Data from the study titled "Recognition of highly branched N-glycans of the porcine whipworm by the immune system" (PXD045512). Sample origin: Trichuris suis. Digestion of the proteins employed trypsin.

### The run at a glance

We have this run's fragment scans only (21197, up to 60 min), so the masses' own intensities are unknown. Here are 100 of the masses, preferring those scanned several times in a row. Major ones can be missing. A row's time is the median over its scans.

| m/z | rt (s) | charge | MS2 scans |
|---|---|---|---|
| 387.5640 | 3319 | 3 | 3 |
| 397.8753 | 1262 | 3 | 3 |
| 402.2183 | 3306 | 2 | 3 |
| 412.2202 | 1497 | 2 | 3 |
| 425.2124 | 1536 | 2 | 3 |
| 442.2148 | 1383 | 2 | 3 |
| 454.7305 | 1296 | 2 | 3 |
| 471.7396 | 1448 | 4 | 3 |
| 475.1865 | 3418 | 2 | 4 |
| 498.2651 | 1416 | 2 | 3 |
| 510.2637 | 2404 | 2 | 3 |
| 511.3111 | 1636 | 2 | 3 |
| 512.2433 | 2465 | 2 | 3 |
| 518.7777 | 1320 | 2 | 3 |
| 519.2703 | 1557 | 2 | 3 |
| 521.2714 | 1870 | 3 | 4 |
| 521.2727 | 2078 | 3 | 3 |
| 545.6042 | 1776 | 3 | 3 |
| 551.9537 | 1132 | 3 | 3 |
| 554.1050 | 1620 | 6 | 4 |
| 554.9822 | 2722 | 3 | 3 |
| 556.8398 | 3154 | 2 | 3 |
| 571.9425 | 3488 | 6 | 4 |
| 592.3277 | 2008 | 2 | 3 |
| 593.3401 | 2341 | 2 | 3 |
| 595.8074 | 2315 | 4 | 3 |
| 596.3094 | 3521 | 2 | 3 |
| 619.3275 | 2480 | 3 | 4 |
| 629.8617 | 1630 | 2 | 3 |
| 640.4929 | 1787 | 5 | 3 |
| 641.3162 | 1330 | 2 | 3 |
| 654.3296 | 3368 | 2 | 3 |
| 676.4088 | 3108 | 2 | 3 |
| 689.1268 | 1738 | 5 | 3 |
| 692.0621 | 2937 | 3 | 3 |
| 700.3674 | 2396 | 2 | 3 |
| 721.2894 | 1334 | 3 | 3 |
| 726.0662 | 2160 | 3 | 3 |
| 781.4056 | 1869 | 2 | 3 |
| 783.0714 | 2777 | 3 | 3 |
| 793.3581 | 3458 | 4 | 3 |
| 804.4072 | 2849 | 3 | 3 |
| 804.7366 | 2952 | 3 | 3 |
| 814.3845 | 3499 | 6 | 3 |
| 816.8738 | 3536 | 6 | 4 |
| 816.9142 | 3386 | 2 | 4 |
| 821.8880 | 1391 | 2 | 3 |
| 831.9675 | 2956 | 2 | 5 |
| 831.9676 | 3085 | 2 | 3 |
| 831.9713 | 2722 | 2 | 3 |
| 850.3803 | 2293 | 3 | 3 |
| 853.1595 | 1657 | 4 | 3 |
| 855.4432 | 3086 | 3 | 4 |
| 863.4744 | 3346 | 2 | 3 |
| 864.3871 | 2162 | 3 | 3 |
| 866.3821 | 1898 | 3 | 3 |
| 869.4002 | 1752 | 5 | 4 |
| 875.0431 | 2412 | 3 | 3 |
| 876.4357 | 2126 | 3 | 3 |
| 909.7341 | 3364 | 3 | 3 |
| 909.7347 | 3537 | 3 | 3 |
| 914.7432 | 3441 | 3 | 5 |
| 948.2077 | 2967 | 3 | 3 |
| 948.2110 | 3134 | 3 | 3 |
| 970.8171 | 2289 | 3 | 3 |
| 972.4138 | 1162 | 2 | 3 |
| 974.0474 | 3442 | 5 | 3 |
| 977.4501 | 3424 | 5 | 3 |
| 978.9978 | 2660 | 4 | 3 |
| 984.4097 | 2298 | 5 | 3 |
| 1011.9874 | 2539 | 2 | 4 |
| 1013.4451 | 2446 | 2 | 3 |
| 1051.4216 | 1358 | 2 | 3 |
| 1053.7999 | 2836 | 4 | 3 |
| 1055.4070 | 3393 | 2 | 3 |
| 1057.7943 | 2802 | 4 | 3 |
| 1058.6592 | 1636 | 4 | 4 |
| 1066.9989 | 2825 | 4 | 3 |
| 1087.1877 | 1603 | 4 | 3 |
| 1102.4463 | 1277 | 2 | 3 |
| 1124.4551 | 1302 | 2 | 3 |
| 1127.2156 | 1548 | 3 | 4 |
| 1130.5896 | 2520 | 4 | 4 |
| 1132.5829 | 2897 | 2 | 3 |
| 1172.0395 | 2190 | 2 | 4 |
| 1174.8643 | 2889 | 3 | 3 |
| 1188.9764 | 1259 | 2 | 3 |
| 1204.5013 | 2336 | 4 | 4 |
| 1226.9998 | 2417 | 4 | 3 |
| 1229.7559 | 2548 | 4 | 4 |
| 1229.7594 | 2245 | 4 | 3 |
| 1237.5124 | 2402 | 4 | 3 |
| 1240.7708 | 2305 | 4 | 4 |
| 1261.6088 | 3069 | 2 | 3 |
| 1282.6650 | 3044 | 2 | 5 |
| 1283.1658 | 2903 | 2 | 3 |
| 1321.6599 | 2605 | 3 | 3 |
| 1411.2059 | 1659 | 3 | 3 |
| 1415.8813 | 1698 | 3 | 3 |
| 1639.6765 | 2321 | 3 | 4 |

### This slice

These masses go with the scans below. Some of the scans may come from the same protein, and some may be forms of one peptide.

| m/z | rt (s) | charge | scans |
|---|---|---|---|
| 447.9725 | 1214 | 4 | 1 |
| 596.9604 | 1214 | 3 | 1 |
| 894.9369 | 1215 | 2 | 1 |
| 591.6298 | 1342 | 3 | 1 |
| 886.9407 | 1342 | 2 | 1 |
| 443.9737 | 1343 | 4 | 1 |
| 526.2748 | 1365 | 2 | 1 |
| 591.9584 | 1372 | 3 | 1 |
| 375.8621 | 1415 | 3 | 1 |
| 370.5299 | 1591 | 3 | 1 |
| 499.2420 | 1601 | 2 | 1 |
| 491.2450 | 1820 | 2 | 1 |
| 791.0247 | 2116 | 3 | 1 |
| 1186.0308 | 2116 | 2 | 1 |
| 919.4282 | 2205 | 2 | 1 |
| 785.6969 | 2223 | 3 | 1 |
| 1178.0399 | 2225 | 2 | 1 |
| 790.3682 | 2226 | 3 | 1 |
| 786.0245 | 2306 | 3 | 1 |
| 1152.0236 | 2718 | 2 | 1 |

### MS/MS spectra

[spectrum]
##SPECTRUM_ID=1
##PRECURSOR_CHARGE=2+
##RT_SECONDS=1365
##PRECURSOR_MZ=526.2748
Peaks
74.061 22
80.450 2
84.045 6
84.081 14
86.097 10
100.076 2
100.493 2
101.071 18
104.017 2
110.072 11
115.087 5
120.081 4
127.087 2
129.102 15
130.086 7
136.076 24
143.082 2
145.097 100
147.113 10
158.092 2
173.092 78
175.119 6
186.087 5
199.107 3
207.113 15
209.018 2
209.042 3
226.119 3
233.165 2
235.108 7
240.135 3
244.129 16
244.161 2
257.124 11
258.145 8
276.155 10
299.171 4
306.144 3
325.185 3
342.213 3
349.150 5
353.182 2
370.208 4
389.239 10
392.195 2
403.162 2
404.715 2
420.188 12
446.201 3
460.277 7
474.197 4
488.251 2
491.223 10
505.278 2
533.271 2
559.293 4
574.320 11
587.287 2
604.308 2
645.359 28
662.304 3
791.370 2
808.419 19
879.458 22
Assignment: TAAYANAIEK
Certainty: confident
Source protein: Glutamate dehydrogenase (M514_20725, A0A085NCA9)
Fragment assignments:
74.061 → a1
84.045 → immonium E-H2O
84.081 → immonium K-NH3
86.097 → immonium L/I
115.087 → internal-AA-CO
129.102 → y1-H2O
130.086 → y1-NH3
136.076 → immonium Y
143.082 → internal-AA
145.097 → a2
147.113 → y1
158.092 → internal-AN-CO
173.092 → b2
186.087 → internal-AN
207.113 → internal-AY-CO
226.119 → b3-H2O
235.108 → internal-AY
244.129 → b3
257.124 → internal-ANA
258.145 → y2-H2O
276.155 → y2
299.171 → internal-NAI
306.144 → internal-AAY
349.150 → internal-YAN
370.208 → internal-ANAI
389.239 → y3
404.715 → y7++
420.188 → internal-AYAN
460.277 → y4
574.320 → y5
645.359 → y6
808.419 → y7
879.458 → y8

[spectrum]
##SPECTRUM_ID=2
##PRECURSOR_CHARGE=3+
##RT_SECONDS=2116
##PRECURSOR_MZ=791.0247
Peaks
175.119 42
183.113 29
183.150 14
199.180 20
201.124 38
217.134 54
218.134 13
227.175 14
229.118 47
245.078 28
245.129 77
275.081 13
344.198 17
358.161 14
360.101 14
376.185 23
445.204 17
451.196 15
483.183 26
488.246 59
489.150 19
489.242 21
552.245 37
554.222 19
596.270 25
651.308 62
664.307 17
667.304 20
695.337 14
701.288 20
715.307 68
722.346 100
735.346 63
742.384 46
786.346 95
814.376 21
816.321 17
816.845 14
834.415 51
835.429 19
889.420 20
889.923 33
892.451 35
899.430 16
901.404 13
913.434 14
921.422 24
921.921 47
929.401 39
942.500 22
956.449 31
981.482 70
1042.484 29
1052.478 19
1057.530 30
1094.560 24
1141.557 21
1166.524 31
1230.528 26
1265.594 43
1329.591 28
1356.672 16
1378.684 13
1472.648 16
Assignment: LDFASEEHIVNC[Carbamidomethyl]GLAYTM[Oxidation]ER
Certainty: confident
Source protein: Glutamate dehydrogenase (M514_20725, A0A085NCA9)
Fragment assignments:
175.119 → y1
201.124 → a2
229.118 → b2
358.161 → y5++
376.185 → b3
451.196 → y3
483.183 → internal-SEEH
488.246 → y4-CH4SO
552.245 → y4
651.308 → y5-CH4SO
715.307 → y5
722.346 → y6-CH4SO
786.346 → y6
835.429 → y7-CH4SO
892.451 → y8-CH4SO
899.430 → y7
901.404 → a8
929.401 → b8
956.449 → y8
1042.484 → b9
1052.478 → y9-CH4SO
1141.557 → b10
1166.524 → y10-CH4SO
1230.528 → y10
1265.594 → y11-CH4SO
1329.591 → y11
1378.684 → y12-CH4SO
1472.648 → b13
Probably mixed in: DEDELFVAETGMAR [z=2] - b2 245.078, b3 360.101, b4 489.150, y6 664.307, y7 735.346, y8 834.415, y9 981.482, y10 1094.560

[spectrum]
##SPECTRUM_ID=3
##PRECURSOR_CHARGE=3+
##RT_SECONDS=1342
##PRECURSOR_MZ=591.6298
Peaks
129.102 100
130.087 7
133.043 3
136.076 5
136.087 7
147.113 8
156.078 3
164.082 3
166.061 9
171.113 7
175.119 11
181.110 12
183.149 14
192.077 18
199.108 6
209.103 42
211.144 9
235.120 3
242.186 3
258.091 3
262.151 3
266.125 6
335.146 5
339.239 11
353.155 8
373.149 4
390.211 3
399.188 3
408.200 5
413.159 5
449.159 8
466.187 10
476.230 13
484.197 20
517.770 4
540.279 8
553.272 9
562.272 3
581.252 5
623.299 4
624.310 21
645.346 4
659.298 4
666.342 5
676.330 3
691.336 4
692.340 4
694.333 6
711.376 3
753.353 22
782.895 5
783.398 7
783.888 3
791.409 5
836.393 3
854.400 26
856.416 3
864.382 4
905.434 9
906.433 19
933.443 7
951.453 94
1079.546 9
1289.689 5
Assignment: AHGSMPIKPTEAYQSR
Certainty: confident
Source protein: Glutamate dehydrogenase (M514_20725, A0A085NCA9)
Fragment assignments:
136.076 → immonium Y
171.113 → internal-PT-CO
175.119 → y1
181.110 → a2
183.149 → internal-PI-CO
199.108 → internal-PT
209.103 → b2
211.144 → internal-PI
242.186 → internal-IK
262.151 → y2
266.125 → b3
335.146 → b4-H2O
339.239 → internal-PIK
353.155 → b4
390.211 → y3
399.188 → internal-PTEA
413.159 → internal-HGSM
466.187 → b5-H2O
476.230 → y8++
484.197 → b5
540.279 → y9++
553.272 → y4
581.252 → b6
624.310 → y5
645.346 → y11++
666.342 → a7
676.330 → b7-H2O
692.340 → b13++
694.333 → b7
753.353 → y6
782.895 → y14++
783.398 → y14++ isotope
836.393 → y7-H2O
854.400 → y7
933.443 → y8-H2O
951.453 → y8
1079.546 → y9
1289.689 → y11

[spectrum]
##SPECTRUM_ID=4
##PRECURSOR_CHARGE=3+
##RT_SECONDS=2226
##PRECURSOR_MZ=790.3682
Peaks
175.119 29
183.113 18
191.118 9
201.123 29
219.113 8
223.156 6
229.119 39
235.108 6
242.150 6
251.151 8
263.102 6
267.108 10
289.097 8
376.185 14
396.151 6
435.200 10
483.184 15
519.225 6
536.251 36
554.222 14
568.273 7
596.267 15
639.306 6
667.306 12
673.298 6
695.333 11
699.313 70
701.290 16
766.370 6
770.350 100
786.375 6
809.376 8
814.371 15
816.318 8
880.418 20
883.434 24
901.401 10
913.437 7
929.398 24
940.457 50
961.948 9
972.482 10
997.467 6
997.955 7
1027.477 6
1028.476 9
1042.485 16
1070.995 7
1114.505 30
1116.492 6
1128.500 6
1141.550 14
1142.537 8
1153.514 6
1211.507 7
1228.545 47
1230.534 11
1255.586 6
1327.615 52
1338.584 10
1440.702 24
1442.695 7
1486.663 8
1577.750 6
Relative to scan 2, the neutral mass is about 1.97 Da lighter. The peaks in common include that scan's b2, b3, b8, b9, b10 and y1. Shifted by that mass: that scan's y10 to 1228.545, y11 to 1327.615.
Assignment: LDFASEEHIVNC[Propionamide]GLAYTMER
Certainty: fairly confident
Source protein: Glutamate dehydrogenase (M514_20725, A0A085NCA9)
Fragment assignments:
175.119 → y1
191.118 → internal-FA-CO
201.123 → a2
219.113 → internal-FA
223.156 → internal-HI-CO
229.119 → b2
235.108 → internal-AY
242.150 → internal-GLA
251.151 → internal-HI
263.102 → internal-DF
267.108 → internal-EH
289.097 → internal-NC[Propionamide]
376.185 → b3
396.151 → internal-EEH
435.200 → y3
483.184 → internal-SEEH
519.225 → y4-NH3
536.251 → y4
699.313 → y5
770.350 → y6
883.434 → y7
901.401 → a8
929.398 → b8
940.457 → y8
961.948 → y16++
997.467 → y17++
1042.485 → b9
1070.995 → y18++
1114.505 → y9
1128.500 → y19++
1141.550 → b10
1211.507 → y10-NH3
1228.545 → y10
1255.586 → b11
1327.615 → y11
1440.702 → y12
1486.663 → b13
1577.750 → y13

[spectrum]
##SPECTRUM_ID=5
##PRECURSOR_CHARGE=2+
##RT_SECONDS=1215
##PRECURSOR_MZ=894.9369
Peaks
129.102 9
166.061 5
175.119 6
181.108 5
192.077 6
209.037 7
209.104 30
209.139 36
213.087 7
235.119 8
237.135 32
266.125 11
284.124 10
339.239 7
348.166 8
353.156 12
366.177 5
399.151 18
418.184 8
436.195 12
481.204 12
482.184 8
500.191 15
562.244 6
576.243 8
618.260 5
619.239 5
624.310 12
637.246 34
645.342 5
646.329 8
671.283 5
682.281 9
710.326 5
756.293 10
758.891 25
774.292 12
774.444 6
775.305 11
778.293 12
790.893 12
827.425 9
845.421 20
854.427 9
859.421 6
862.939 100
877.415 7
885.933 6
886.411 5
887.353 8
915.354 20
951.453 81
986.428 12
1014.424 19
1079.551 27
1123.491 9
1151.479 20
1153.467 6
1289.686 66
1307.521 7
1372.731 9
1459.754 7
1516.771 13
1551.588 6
Compared with scan 3, the neutral mass is about 15.99 Da heavier. The peaks in common include scan 3's b3, b4, y1, y5, y8, y9, y11 and y11++. Shifted by that mass, divided by the ion's charge: scan 3's b5 to 500.191, b7 to 710.326, y14++ to 790.893.
Assignment: AHGSM[Oxidation]PIKPTEAYQSR
Certainty: confident
Source protein: Glutamate dehydrogenase (M514_20725, A0A085NCA9)
Fragment assignments:
175.119 → y1
181.108 → a2
209.104 → b2
266.125 → b3
339.239 → internal-PIK
353.156 → b4
436.195 → b5-CH4SO
482.184 → b5-H2O
500.191 → b5
624.310 → y5
645.342 → y11++
646.329 → b7-CH4SO
710.326 → b7
758.891 → y14-CH4SO++
790.893 → y14++
827.425 → y15-CH4SO++
859.421 → y15++
862.939 → prec-CH4SO++
885.933 → prec-H2O++
951.453 → y8
1079.551 → y9
1289.686 → y11
1372.731 → y12-CH4SO
1459.754 → y13-CH4SO
1516.771 → y14-CH4SO

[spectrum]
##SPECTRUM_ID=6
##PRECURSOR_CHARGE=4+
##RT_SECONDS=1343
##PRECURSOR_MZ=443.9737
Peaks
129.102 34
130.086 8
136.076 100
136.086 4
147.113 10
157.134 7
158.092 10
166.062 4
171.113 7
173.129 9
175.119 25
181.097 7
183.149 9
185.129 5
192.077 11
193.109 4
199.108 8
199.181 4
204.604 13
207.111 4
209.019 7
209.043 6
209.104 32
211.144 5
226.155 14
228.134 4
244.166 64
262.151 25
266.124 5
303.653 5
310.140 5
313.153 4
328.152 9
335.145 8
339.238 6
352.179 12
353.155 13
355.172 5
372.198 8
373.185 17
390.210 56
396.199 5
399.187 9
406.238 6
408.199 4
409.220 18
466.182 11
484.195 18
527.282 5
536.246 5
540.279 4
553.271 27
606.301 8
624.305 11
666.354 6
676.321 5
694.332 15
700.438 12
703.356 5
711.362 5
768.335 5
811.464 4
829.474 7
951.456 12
The same neutral mass as scan 3, at another charge and at about the same time. Recurring here: scan 3's b7, y1, y2, y3, y4, y5, y8 and y9++.
Assignment: AHGSMPIKPTEAYQSR
Certainty: confident
Source protein: Glutamate dehydrogenase (M514_20725, A0A085NCA9)
Fragment assignments:
136.076 → immonium Y
158.092 → y1-NH3
171.113 → internal-PT-CO
175.119 → y1
181.097 → internal-PT-H2O
183.149 → internal-PI-CO
199.108 → internal-PT
209.104 → b2
211.144 → internal-PI
226.155 → internal-KP
262.151 → y2
266.124 → b3
303.653 → y5-H2O++
310.140 → internal-PTE-H2O
328.152 → internal-PTE
335.145 → b4-H2O
339.238 → internal-PIK
353.155 → b4
372.198 → y3-H2O
373.185 → y3-NH3
390.210 → y3
399.187 → internal-PTEA
466.182 → b5-H2O
484.195 → b5
536.246 → y4-NH3
540.279 → y9++
553.271 → y4
606.301 → y5-H2O
624.305 → y5
676.321 → b7-H2O
694.332 → b7
951.456 → y8

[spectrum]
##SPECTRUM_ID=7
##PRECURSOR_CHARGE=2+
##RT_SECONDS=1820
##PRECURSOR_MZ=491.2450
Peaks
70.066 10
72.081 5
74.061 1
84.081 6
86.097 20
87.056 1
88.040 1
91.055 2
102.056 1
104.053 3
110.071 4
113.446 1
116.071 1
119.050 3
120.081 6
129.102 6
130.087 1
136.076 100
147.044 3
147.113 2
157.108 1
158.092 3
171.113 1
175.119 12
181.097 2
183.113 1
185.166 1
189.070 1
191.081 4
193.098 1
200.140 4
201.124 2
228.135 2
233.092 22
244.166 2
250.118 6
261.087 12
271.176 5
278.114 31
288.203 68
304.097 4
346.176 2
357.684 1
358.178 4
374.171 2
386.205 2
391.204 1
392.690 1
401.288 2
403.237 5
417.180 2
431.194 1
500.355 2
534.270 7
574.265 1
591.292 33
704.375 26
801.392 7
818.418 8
Assignment: YNLGMDLR
Certainty: confident
Source protein: Glutamate dehydrogenase (M514_20725, A0A085NCA9)
Fragment assignments:
86.097 → immonium L/I
87.056 → immonium N
88.040 → immonium D
104.053 → immonium M
136.076 → immonium Y
157.108 → y1-H2O
158.092 → y1-NH3
171.113 → internal-LG
175.119 → y1
189.070 → internal-GM
200.140 → internal-NL-CO
228.135 → internal-NL
250.118 → a2
261.087 → b2-NH3
271.176 → y2-NH3
278.114 → b2
288.203 → y2
304.097 → internal-GMD
374.171 → b3-NH3
386.205 → y3-NH3
417.180 → internal-LGMD
431.194 → b4-NH3
534.270 → y4
574.265 → y5-NH3
591.292 → y5
704.375 → y6
801.392 → y7-NH3
818.418 → y7

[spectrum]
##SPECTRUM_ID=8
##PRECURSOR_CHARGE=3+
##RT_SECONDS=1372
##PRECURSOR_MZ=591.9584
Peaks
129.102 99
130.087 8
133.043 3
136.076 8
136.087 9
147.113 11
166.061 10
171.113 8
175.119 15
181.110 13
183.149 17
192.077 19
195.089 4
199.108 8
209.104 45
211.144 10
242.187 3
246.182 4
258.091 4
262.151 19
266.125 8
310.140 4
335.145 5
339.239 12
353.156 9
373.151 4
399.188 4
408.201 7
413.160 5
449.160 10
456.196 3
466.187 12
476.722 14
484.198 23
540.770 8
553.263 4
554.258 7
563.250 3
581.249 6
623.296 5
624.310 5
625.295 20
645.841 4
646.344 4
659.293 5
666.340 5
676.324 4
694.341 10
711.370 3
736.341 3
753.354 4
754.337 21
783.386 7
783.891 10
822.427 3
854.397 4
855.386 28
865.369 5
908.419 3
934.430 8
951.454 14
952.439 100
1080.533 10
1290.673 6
Against scan 3, this peptide measures about 0.99 Da heavier. Recurring here: scan 3's b2, b3, b4, b5, b6, b7, y1 and y2. Moved by the same mass: scan 3's y4 to 554.258, y5 to 625.295, y6 to 754.337, y7 to 855.386, y8 to 952.439.
Assignment: AHGSMPIKPTEAYQ[Deamidated]SR
Certainty: confident
Source protein: Glutamate dehydrogenase (M514_20725, A0A085NCA9)
Fragment assignments:
136.076 → immonium Y
171.113 → internal-PT-CO
175.119 → y1
181.110 → a2
183.149 → internal-PI-CO
195.089 → internal-HG
199.108 → internal-PT
209.104 → b2
211.144 → internal-PI
242.187 → internal-IK
262.151 → y2
266.125 → b3
335.145 → b4-H2O
339.239 → internal-PIK
353.156 → b4
373.151 → internal-GSMP
399.188 → internal-PTEA
413.160 → internal-HGSM
466.187 → b5-H2O
476.722 → y8++
484.198 → b5
540.770 → y9++
554.258 → y4
581.249 → b6
625.295 → y5
645.841 → y11++
646.344 → y11++ isotope
666.340 → a7
676.324 → b7-H2O
694.341 → b7
754.337 → y6
783.386 → y14++
783.891 → y14++ isotope
822.427 → b8
855.386 → y7
934.430 → y8-H2O
952.439 → y8
1080.533 → y9
1290.673 → y11

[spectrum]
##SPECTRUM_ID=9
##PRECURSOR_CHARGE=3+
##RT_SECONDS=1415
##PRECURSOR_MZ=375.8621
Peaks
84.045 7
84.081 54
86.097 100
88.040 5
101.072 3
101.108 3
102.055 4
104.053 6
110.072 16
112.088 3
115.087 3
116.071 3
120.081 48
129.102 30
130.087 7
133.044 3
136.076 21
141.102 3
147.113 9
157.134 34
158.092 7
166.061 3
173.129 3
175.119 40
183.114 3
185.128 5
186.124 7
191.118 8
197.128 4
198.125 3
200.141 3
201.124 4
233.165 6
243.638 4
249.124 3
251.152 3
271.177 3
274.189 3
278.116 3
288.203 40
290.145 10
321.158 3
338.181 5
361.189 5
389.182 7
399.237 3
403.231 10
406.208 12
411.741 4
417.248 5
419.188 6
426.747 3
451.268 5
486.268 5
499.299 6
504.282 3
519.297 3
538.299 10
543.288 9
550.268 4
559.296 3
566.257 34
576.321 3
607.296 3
Assignment: KYNLGM[Oxidation]DLR
Certainty: confident
Source protein: Glutamate dehydrogenase (M514_20725, A0A085NCA9)
Fragment assignments:
84.081 → immonium K-NH3
86.097 → immonium L/I
88.040 → immonium D
101.108 → a1
104.053 → immonium M
112.088 → immonium R-NH3
136.076 → immonium Y
158.092 → y1-NH3
175.119 → y1
271.177 → y2-NH3
288.203 → y2
389.182 → b3-NH3
403.231 → y3
406.208 → b3
486.268 → y4-CH4SO
519.297 → b4
543.288 → y5-CH4SO
550.268 → y4
559.296 → b5-NH3
576.321 → b5
607.296 → y5

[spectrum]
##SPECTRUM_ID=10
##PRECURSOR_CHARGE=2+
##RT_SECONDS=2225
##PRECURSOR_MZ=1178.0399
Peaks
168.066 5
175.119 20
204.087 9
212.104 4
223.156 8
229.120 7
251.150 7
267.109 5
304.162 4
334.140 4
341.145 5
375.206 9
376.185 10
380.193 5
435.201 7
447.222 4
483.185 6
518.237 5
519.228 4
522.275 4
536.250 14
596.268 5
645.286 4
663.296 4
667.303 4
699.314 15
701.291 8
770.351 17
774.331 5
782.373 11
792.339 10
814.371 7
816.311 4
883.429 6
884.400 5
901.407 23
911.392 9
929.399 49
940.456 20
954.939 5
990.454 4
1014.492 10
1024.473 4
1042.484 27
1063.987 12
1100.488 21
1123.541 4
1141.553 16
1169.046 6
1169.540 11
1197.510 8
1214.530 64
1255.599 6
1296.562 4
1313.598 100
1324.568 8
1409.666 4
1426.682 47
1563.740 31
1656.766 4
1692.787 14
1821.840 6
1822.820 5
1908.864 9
Against scan 4, the neutral mass is about 14.02 Da lighter. Shared peaks include scan 4's b11, y1, y3, y4, y5, y6, y7 and y8. Shifted by that mass: that scan's y9 to 1100.488, y10 to 1214.530, y11 to 1313.598, y12 to 1426.682, y13 to 1563.740.
Assignment: LDFASEEHIVNC[Carbamidomethyl]GLAYTMER
Certainty: confident
Source protein: Glutamate dehydrogenase (M514_20725, A0A085NCA9)
Fragment assignments:
175.119 → y1
223.156 → internal-HI-CO
229.120 → b2
251.150 → internal-HI
267.109 → internal-EH
304.162 → y2
334.140 → internal-DFA
376.185 → b3
380.193 → internal-EHI
435.201 → y3
447.222 → b4
483.185 → internal-SEEH
518.237 → y4-H2O
519.228 → y4-NH3
536.250 → y4
645.286 → b6-H2O
663.296 → b6
699.314 → y5
770.351 → y6
774.331 → b7-H2O
782.373 → y13++
792.339 → b7
883.429 → y7
901.407 → b16-H2O++
911.392 → b8-H2O
929.399 → b8
940.456 → y8
954.939 → y16++
990.454 → y17++
1014.492 → a9
1024.473 → b9-H2O
1042.484 → b9
1063.987 → y18++
1100.488 → y9
1123.541 → b10-H2O
1141.553 → b10
1169.046 → prec-H2O++
1169.540 → prec-NH3++
1197.510 → y10-NH3
1214.530 → y10
1255.599 → b11
1296.562 → y11-NH3
1313.598 → y11
1409.666 → y12-NH3
1426.682 → y12
1563.740 → y13
1656.766 → b15
1692.787 → y14
1821.840 → y15
1908.864 → y16

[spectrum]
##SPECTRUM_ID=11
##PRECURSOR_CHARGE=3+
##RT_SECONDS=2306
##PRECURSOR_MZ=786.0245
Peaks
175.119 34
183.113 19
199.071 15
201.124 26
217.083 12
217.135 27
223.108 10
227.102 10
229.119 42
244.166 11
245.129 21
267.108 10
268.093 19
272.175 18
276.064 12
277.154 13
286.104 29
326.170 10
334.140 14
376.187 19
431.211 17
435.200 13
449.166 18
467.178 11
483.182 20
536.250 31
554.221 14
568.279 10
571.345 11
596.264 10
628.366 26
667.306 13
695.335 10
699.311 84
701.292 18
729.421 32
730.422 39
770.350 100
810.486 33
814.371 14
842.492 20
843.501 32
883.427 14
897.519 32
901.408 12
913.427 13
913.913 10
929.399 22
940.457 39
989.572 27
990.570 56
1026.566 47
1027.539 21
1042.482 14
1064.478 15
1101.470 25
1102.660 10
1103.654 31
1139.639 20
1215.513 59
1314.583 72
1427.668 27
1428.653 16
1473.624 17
Against scan 10, this peptide measures about 0.99 Da heavier. Shared peaks include that scan's b9, y1, y3, y4, y5, y6, y7 and y8. Shifted by that mass, divided by the ion's charge: that scan's y10 to 1215.513, y11 to 1314.583, y12 to 1427.668, y18++ to 1064.478.
Assignment: LDFASEEHIVN[Deamidated]C[Carbamidomethyl]GLAYTMER
Certainty: confident
Source protein: Glutamate dehydrogenase (M514_20725, A0A085NCA9)
Fragment assignments:
175.119 → y1
199.071 → internal-SE-H2O
201.124 → a2
217.083 → internal-SE
229.119 → b2
267.108 → internal-EH
276.064 → internal-N[Deamidated]C[Carbamidomethyl]
334.140 → internal-DFA
376.187 → b3
435.200 → y3
483.182 → internal-SEEH
536.250 → y4
699.311 → y5
770.350 → y6
883.427 → y7
901.408 → a8
929.399 → b8
940.457 → y8
1042.482 → b9
1064.478 → y18++
1215.513 → y10
1314.583 → y11
1427.668 → y12
1473.624 → b13

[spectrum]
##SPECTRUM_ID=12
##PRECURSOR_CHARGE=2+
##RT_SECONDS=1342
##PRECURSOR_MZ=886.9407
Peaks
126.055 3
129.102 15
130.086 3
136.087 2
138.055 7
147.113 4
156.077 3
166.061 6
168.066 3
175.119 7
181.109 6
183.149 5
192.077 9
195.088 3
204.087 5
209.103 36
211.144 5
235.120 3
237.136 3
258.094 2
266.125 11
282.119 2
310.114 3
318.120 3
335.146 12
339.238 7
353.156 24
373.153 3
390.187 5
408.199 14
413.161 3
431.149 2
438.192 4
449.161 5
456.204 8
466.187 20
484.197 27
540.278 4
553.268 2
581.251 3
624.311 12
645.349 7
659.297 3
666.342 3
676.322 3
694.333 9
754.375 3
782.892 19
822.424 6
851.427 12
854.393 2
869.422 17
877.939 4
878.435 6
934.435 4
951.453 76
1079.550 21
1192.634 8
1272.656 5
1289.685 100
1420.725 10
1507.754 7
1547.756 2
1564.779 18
Same neutral mass as scan 3, in a different charge state and at about the same time. The peaks in common include that scan's y5, y7, y8, y9, y9++, y11, y11++ and y14++.
Assignment: AHGSMPIKPTEAYQSR
Certainty: confident
Source protein: Glutamate dehydrogenase (M514_20725, A0A085NCA9)
Fragment assignments:
175.119 → y1
181.109 → a2
183.149 → internal-PI-CO
195.088 → internal-HG
209.103 → b2
211.144 → internal-PI
266.125 → b3
282.119 → internal-HGS
335.146 → b4-H2O
339.238 → internal-PIK
353.156 → b4
373.153 → internal-GSMP
413.161 → internal-HGSM
456.204 → a5
466.187 → b5-H2O
484.197 → b5
540.278 → y9++
553.268 → y4
581.251 → b6
624.311 → y5
645.349 → y11++
666.342 → a7
676.322 → b7-H2O
694.333 → b7
754.375 → y13++
782.892 → y14++
822.424 → b8
851.427 → y15++
854.393 → y7
877.939 → prec-H2O++
878.435 → prec-NH3++
934.435 → y8-NH3
951.453 → y8
1079.550 → y9
1192.634 → y10
1272.656 → y11-NH3
1289.685 → y11
1420.725 → y12
1507.754 → y13
1547.756 → y14-NH3
1564.779 → y14

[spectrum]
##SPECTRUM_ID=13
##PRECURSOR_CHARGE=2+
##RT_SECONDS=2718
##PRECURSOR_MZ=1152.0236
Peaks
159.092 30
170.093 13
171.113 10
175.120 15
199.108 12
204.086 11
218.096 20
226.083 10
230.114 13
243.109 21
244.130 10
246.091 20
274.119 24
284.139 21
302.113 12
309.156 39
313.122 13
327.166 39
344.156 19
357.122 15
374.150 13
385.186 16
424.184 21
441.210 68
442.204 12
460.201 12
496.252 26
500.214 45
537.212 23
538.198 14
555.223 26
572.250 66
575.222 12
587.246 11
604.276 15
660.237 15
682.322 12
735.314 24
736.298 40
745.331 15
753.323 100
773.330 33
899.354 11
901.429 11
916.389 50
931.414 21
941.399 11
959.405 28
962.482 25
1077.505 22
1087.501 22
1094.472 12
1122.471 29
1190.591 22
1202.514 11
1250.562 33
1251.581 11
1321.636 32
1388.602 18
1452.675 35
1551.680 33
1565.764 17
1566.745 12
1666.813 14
Assignment: YENETTLMMLDSIQ[Deamidated]ESLER
Certainty: leaning
Source protein: Glutamate dehydrogenase (M514_20725, A0A085NCA9), if the peptide is right
Fragment assignments:
175.120 → y1
745.331 → y6-NH3
962.482 → y8
1077.505 → y9
1190.591 → y10
1321.636 → y11
1452.675 → y12
1565.764 → y13
1666.813 → y14

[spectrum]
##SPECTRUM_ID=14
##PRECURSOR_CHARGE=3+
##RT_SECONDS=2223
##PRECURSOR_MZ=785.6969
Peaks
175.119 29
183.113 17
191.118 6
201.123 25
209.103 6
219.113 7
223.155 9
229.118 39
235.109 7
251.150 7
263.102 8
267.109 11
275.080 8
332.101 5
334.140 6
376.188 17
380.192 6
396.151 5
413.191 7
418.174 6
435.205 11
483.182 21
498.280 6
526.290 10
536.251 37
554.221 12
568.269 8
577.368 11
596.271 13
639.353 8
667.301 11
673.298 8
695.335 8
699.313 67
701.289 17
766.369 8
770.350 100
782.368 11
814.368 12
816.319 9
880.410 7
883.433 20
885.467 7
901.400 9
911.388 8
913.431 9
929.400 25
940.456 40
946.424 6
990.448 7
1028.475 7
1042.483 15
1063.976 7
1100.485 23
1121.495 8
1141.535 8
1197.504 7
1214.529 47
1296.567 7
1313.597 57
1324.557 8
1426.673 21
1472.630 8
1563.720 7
The same neutral mass as scan 10, at another charge and at about the same time. Recurring here: that scan's y9, y10, y11, y12, y13, y13++, y17++ and y18++.
Assignment: LDFASEEHIVNC[Carbamidomethyl]GLAYTMER
Certainty: confident
Source protein: Glutamate dehydrogenase (M514_20725, A0A085NCA9)
Fragment assignments:
175.119 → y1
191.118 → internal-FA-CO
201.123 → a2
219.113 → internal-FA
223.155 → internal-HI-CO
229.118 → b2
235.109 → internal-AY
251.150 → internal-HI
263.102 → internal-DF
267.109 → internal-EH
275.080 → internal-NC[Carbamidomethyl]
332.101 → internal-NC[Carbamidomethyl]G
334.140 → internal-DFA
376.188 → b3
380.192 → internal-EHI
396.151 → internal-EEH
418.174 → y3-NH3
435.205 → y3
483.182 → internal-SEEH
536.251 → y4
699.313 → y5
770.350 → y6
782.368 → y13++
883.433 → y7
901.400 → a8
911.388 → b8-H2O
929.400 → b8
940.456 → y8
946.424 → y16-NH3++
990.448 → y17++
1042.483 → b9
1063.976 → y18++
1100.485 → y9
1121.495 → y19++
1197.504 → y10-NH3
1214.529 → y10
1296.567 → y11-NH3
1313.597 → y11
1426.673 → y12
1472.630 → b13
1563.720 → y13

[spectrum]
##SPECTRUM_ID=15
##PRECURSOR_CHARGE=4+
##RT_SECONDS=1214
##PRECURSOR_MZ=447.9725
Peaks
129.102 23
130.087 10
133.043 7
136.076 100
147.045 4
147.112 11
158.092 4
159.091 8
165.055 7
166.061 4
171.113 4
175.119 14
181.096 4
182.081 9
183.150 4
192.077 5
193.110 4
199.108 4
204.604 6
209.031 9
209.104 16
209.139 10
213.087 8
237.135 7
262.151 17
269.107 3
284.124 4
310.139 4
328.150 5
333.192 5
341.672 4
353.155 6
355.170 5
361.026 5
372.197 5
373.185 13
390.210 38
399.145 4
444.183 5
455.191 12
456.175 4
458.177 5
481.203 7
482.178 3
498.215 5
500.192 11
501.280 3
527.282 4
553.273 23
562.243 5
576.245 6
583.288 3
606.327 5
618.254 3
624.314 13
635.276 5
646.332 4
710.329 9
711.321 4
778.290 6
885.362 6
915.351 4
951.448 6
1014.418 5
The same neutral mass as scan 5, at another charge and at about the same time. The peaks in common include that scan's b2, b4, b5, b7, y1, y5 and y8.
Assignment: AHGSM[Oxidation]PIKPTEAYQSR
Certainty: confident
Source protein: Glutamate dehydrogenase (M514_20725, A0A085NCA9)
Fragment assignments:
136.076 → immonium Y
158.092 → y1-NH3
171.113 → internal-PT-CO
175.119 → y1
181.096 → internal-PT-H2O
199.108 → internal-PT
209.104 → b2
262.151 → y2
310.139 → internal-PTE-H2O
328.150 → internal-PTE
353.155 → b4
372.197 → y3-H2O
373.185 → y3-NH3
390.210 → y3
482.178 → b5-H2O
500.192 → b5
553.273 → y4
583.288 → b11++
624.314 → y5
646.332 → b7-CH4SO
710.329 → b7
951.448 → y8

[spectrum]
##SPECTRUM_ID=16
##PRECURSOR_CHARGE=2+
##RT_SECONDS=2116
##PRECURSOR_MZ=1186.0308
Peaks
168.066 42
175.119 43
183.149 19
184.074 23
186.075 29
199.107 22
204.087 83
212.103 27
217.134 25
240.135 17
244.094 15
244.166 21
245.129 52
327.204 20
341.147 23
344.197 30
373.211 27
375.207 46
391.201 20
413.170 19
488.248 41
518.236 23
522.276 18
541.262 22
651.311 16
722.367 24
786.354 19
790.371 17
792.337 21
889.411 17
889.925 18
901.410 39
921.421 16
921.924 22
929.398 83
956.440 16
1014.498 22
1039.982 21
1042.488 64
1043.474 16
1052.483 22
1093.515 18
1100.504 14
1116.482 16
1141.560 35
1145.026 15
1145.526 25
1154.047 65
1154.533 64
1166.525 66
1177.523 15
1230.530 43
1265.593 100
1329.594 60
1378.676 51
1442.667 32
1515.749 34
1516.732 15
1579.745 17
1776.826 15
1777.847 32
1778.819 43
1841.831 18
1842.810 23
Same neutral mass as scan 2, at another charge and at about the same time. The peaks in common include that scan's b8, b9, b10, y1, y6, y8, y10 and y11.
Assignment: LDFASEEHIVNC[Carbamidomethyl]GLAYTM[Oxidation]ER
Certainty: fairly confident
Source protein: Glutamate dehydrogenase (M514_20725, A0A085NCA9)
Fragment assignments:
175.119 → y1
327.204 → internal-IVN
488.248 → y4-CH4SO
651.311 → y5-CH4SO
786.354 → y6
790.371 → y13++
792.337 → b7
901.410 → b16-H2O++
929.398 → b8
956.440 → y8
1042.488 → b9
1052.483 → y9-CH4SO
1116.482 → y9
1141.560 → b10
1154.047 → prec-CH4SO++
1166.525 → y10-CH4SO
1177.523 → prec-NH3++
1230.530 → y10
1265.593 → y11-CH4SO
1329.594 → y11
1378.676 → y12-CH4SO
1442.667 → y12
1515.749 → y13-CH4SO
1579.745 → y13

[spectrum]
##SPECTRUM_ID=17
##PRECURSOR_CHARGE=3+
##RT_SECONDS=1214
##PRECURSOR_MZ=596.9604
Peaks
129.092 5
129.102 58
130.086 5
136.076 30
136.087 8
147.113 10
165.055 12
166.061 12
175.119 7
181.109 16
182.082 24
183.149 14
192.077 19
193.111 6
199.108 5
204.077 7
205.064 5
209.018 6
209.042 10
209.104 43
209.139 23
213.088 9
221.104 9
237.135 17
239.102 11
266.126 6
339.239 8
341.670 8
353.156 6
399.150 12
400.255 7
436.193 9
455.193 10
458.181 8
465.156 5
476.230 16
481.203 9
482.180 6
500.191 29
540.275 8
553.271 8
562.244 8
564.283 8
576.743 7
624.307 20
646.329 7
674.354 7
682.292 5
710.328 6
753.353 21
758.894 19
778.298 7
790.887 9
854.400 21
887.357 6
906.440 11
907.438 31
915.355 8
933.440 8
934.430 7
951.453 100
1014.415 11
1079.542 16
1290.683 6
The same neutral mass as scan 5, at another charge and at about the same time. Shared peaks include scan 5's b4, b5, b7, y1, y5, y8, y9 and y14++.
Assignment: AHGSM[Oxidation]PIKPTEAYQSR
Certainty: confident
Source protein: Glutamate dehydrogenase (M514_20725, A0A085NCA9)
Fragment assignments:
136.076 → immonium Y
175.119 → y1
181.109 → a2
199.108 → internal-PT
209.104 → b2
266.126 → b3
339.239 → internal-PIK
353.156 → b4
436.193 → b5-CH4SO
476.230 → y8++
482.180 → b5-H2O
500.191 → b5
540.275 → y9++
553.271 → y4
624.307 → y5
646.329 → b7-CH4SO
710.328 → b7
753.353 → y6
758.894 → y14-CH4SO++
790.887 → y14++
854.400 → y7
933.440 → y8-H2O
934.430 → y8-NH3
951.453 → y8
1079.542 → y9

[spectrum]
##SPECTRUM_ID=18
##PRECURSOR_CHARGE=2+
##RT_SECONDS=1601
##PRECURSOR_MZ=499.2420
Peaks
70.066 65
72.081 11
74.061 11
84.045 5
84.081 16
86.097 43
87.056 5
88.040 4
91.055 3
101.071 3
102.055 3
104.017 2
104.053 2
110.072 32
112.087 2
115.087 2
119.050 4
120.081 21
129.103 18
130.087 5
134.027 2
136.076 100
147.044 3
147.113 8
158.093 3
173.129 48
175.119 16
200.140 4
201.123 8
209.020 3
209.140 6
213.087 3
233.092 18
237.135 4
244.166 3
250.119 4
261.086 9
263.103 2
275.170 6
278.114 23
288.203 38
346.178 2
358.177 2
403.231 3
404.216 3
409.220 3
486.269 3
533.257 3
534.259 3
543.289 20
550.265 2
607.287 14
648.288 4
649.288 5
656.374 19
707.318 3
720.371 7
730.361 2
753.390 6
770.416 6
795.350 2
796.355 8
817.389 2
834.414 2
Compared with scan 7, the neutral mass is about 15.99 Da heavier. The peaks in common include scan 7's b2, y1 and y2. Shifted by that mass: scan 7's y4 to 550.265, y5 to 607.287, y6 to 720.371, y7 to 834.414.
Assignment: YNLGM[Oxidation]DLR
Certainty: confident
Source protein: Glutamate dehydrogenase (M514_20725, A0A085NCA9)
Fragment assignments:
86.097 → immonium L/I
87.056 → immonium N
88.040 → immonium D
104.053 → immonium M
112.087 → immonium R-NH3
136.076 → immonium Y
158.093 → y1-NH3
175.119 → y1
250.119 → a2
261.086 → b2-NH3
278.114 → b2
288.203 → y2
403.231 → y3
486.269 → y4-CH4SO
543.289 → y5-CH4SO
550.265 → y4
607.287 → y5
656.374 → y6-CH4SO
720.371 → y6
770.416 → y7-CH4SO
817.389 → y7-NH3
834.414 → y7
Probably mixed in: SLFDEEGAK [z=2] - y1 147.113, b2 201.123, y3 275.170, y4 404.216, y5 533.257, y6 648.288, y7 795.350

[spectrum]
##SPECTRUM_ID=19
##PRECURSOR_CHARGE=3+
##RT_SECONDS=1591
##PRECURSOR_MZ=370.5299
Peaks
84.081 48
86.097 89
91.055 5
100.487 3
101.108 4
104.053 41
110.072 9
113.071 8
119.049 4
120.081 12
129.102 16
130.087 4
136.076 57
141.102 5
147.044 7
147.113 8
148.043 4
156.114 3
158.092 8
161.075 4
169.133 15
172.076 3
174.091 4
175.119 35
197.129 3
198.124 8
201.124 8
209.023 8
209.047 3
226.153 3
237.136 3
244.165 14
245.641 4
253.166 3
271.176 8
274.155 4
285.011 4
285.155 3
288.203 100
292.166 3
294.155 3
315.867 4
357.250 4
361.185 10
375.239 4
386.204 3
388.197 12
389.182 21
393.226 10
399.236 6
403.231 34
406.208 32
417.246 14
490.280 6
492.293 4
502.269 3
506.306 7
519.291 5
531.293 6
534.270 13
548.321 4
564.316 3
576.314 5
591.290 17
Relative to scan 9, this peptide measures about 16.00 Da lighter. Recurring here: that scan's b3, b4, b5, y1, y2 and y3. Moved by the same mass: scan 9's y4 to 534.270, y5 to 591.290.
Assignment: KYNLGMDLR
Certainty: confident
Source protein: Glutamate dehydrogenase (M514_20725, A0A085NCA9)
Fragment assignments:
84.081 → immonium K-NH3
86.097 → immonium L/I
101.108 → a1
104.053 → immonium M
136.076 → immonium Y
158.092 → y1-NH3
175.119 → y1
271.176 → y2-NH3
274.155 → b2-H2O
285.155 → internal-NLG
288.203 → y2
292.166 → b2
386.204 → y3-NH3
388.197 → b3-H2O
389.182 → b3-NH3
403.231 → y3
406.208 → b3
502.269 → b4-NH3
519.291 → b4
534.270 → y4
548.321 → a5
576.314 → b5
591.290 → y5

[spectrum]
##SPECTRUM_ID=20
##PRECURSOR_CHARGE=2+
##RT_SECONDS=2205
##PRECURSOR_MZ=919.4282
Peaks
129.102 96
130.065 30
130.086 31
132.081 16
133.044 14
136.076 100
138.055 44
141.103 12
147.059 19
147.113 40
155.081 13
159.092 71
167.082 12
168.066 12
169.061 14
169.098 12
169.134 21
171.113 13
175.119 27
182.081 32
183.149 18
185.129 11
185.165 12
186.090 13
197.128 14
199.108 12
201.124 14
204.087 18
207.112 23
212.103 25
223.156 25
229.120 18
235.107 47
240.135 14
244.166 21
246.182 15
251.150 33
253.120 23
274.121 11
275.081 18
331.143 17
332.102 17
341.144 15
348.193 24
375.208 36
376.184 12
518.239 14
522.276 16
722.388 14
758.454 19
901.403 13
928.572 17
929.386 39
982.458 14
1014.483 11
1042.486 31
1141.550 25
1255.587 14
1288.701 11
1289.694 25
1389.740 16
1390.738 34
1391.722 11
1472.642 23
Compared with scan 10, the neutral mass is about 517.22 Da lighter. The peaks in common include that scan's b2, b3, b8, b9, b10 and b11. Moved by the same mass: that scan's y6 to 253.120 (y2 here).
Assignment: LDFASEEHIVNC[Carbamidomethyl]GLAY
Certainty: confident
Source protein: Glutamate dehydrogenase (M514_20725, A0A085NCA9)
Fragment assignments:
133.044 → immonium C(cam)
136.076 → immonium Y
182.081 → y1
201.124 → a2
229.120 → b2
235.107 → y2-H2O
253.120 → y2
331.143 → internal-C[Carbamidomethyl]GL
332.102 → internal-NC[Carbamidomethyl]G
348.193 → a3
376.184 → b3
901.403 → a8
929.386 → b8
1014.483 → a9
1042.486 → b9
1141.550 → b10
1255.587 → b11
1472.642 → b13

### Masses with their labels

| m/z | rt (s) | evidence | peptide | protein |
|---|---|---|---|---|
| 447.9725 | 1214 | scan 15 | AHGSM[Oxidation]PIKPTEAYQSR | Glutamate dehydrogenase (A0A085NCA9) |
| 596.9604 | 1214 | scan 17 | AHGSM[Oxidation]PIKPTEAYQSR | Glutamate dehydrogenase (A0A085NCA9) |
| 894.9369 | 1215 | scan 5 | AHGSM[Oxidation]PIKPTEAYQSR | Glutamate dehydrogenase (A0A085NCA9) |
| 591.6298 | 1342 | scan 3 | AHGSMPIKPTEAYQSR | Glutamate dehydrogenase (A0A085NCA9) |
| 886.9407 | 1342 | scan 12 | AHGSMPIKPTEAYQSR | Glutamate dehydrogenase (A0A085NCA9) |
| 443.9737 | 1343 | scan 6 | AHGSMPIKPTEAYQSR | Glutamate dehydrogenase (A0A085NCA9) |
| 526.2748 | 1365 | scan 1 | TAAYANAIEK | Glutamate dehydrogenase (A0A085NCA9) |
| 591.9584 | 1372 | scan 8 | AHGSMPIKPTEAYQ[Deamidated]SR | Glutamate dehydrogenase (A0A085NCA9) |
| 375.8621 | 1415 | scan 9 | KYNLGM[Oxidation]DLR | Glutamate dehydrogenase (A0A085NCA9) |
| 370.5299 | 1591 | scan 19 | KYNLGMDLR | Glutamate dehydrogenase (A0A085NCA9) |
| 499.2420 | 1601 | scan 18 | YNLGM[Oxidation]DLR | Glutamate dehydrogenase (A0A085NCA9) |
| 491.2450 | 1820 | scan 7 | YNLGMDLR | Glutamate dehydrogenase (A0A085NCA9) |
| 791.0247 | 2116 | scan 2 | LDFASEEHIVNC[Carbamidomethyl]GLAYTM[Oxidation]ER | Glutamate dehydrogenase (A0A085NCA9) |
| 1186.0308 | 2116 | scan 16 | LDFASEEHIVNC[Carbamidomethyl]GLAYTM[Oxidation]ER | Glutamate dehydrogenase (A0A085NCA9) |
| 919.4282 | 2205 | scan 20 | LDFASEEHIVNC[Carbamidomethyl]GLAY | Glutamate dehydrogenase (A0A085NCA9) |
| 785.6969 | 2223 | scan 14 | LDFASEEHIVNC[Carbamidomethyl]GLAYTMER | Glutamate dehydrogenase (A0A085NCA9) |
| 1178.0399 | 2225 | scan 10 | LDFASEEHIVNC[Carbamidomethyl]GLAYTMER | Glutamate dehydrogenase (A0A085NCA9) |
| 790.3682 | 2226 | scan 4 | LDFASEEHIVNC[Propionamide]GLAYTMER | Glutamate dehydrogenase (A0A085NCA9) |
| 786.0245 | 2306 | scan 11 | LDFASEEHIVN[Deamidated]C[Carbamidomethyl]GLAYTMER | Glutamate dehydrogenase (A0A085NCA9) |
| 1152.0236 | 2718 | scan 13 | YENETTLMMLDSIQ[Deamidated]ESLER (uncertain) | Glutamate dehydrogenase (A0A085NCA9), if the peptide is right |

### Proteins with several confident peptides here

- Scans 1, 2, 3, 4, 5, 6, 7, 8, 9, 10, 11, 12, 14, 15, 16, 17, 18, 19 and 20: 6 peptides of Glutamate dehydrogenase (M514_20725, A0A085NCA9). These scans cover residues 378-413 and 424-442 of its 455 residues. Scan 13 may belong here too.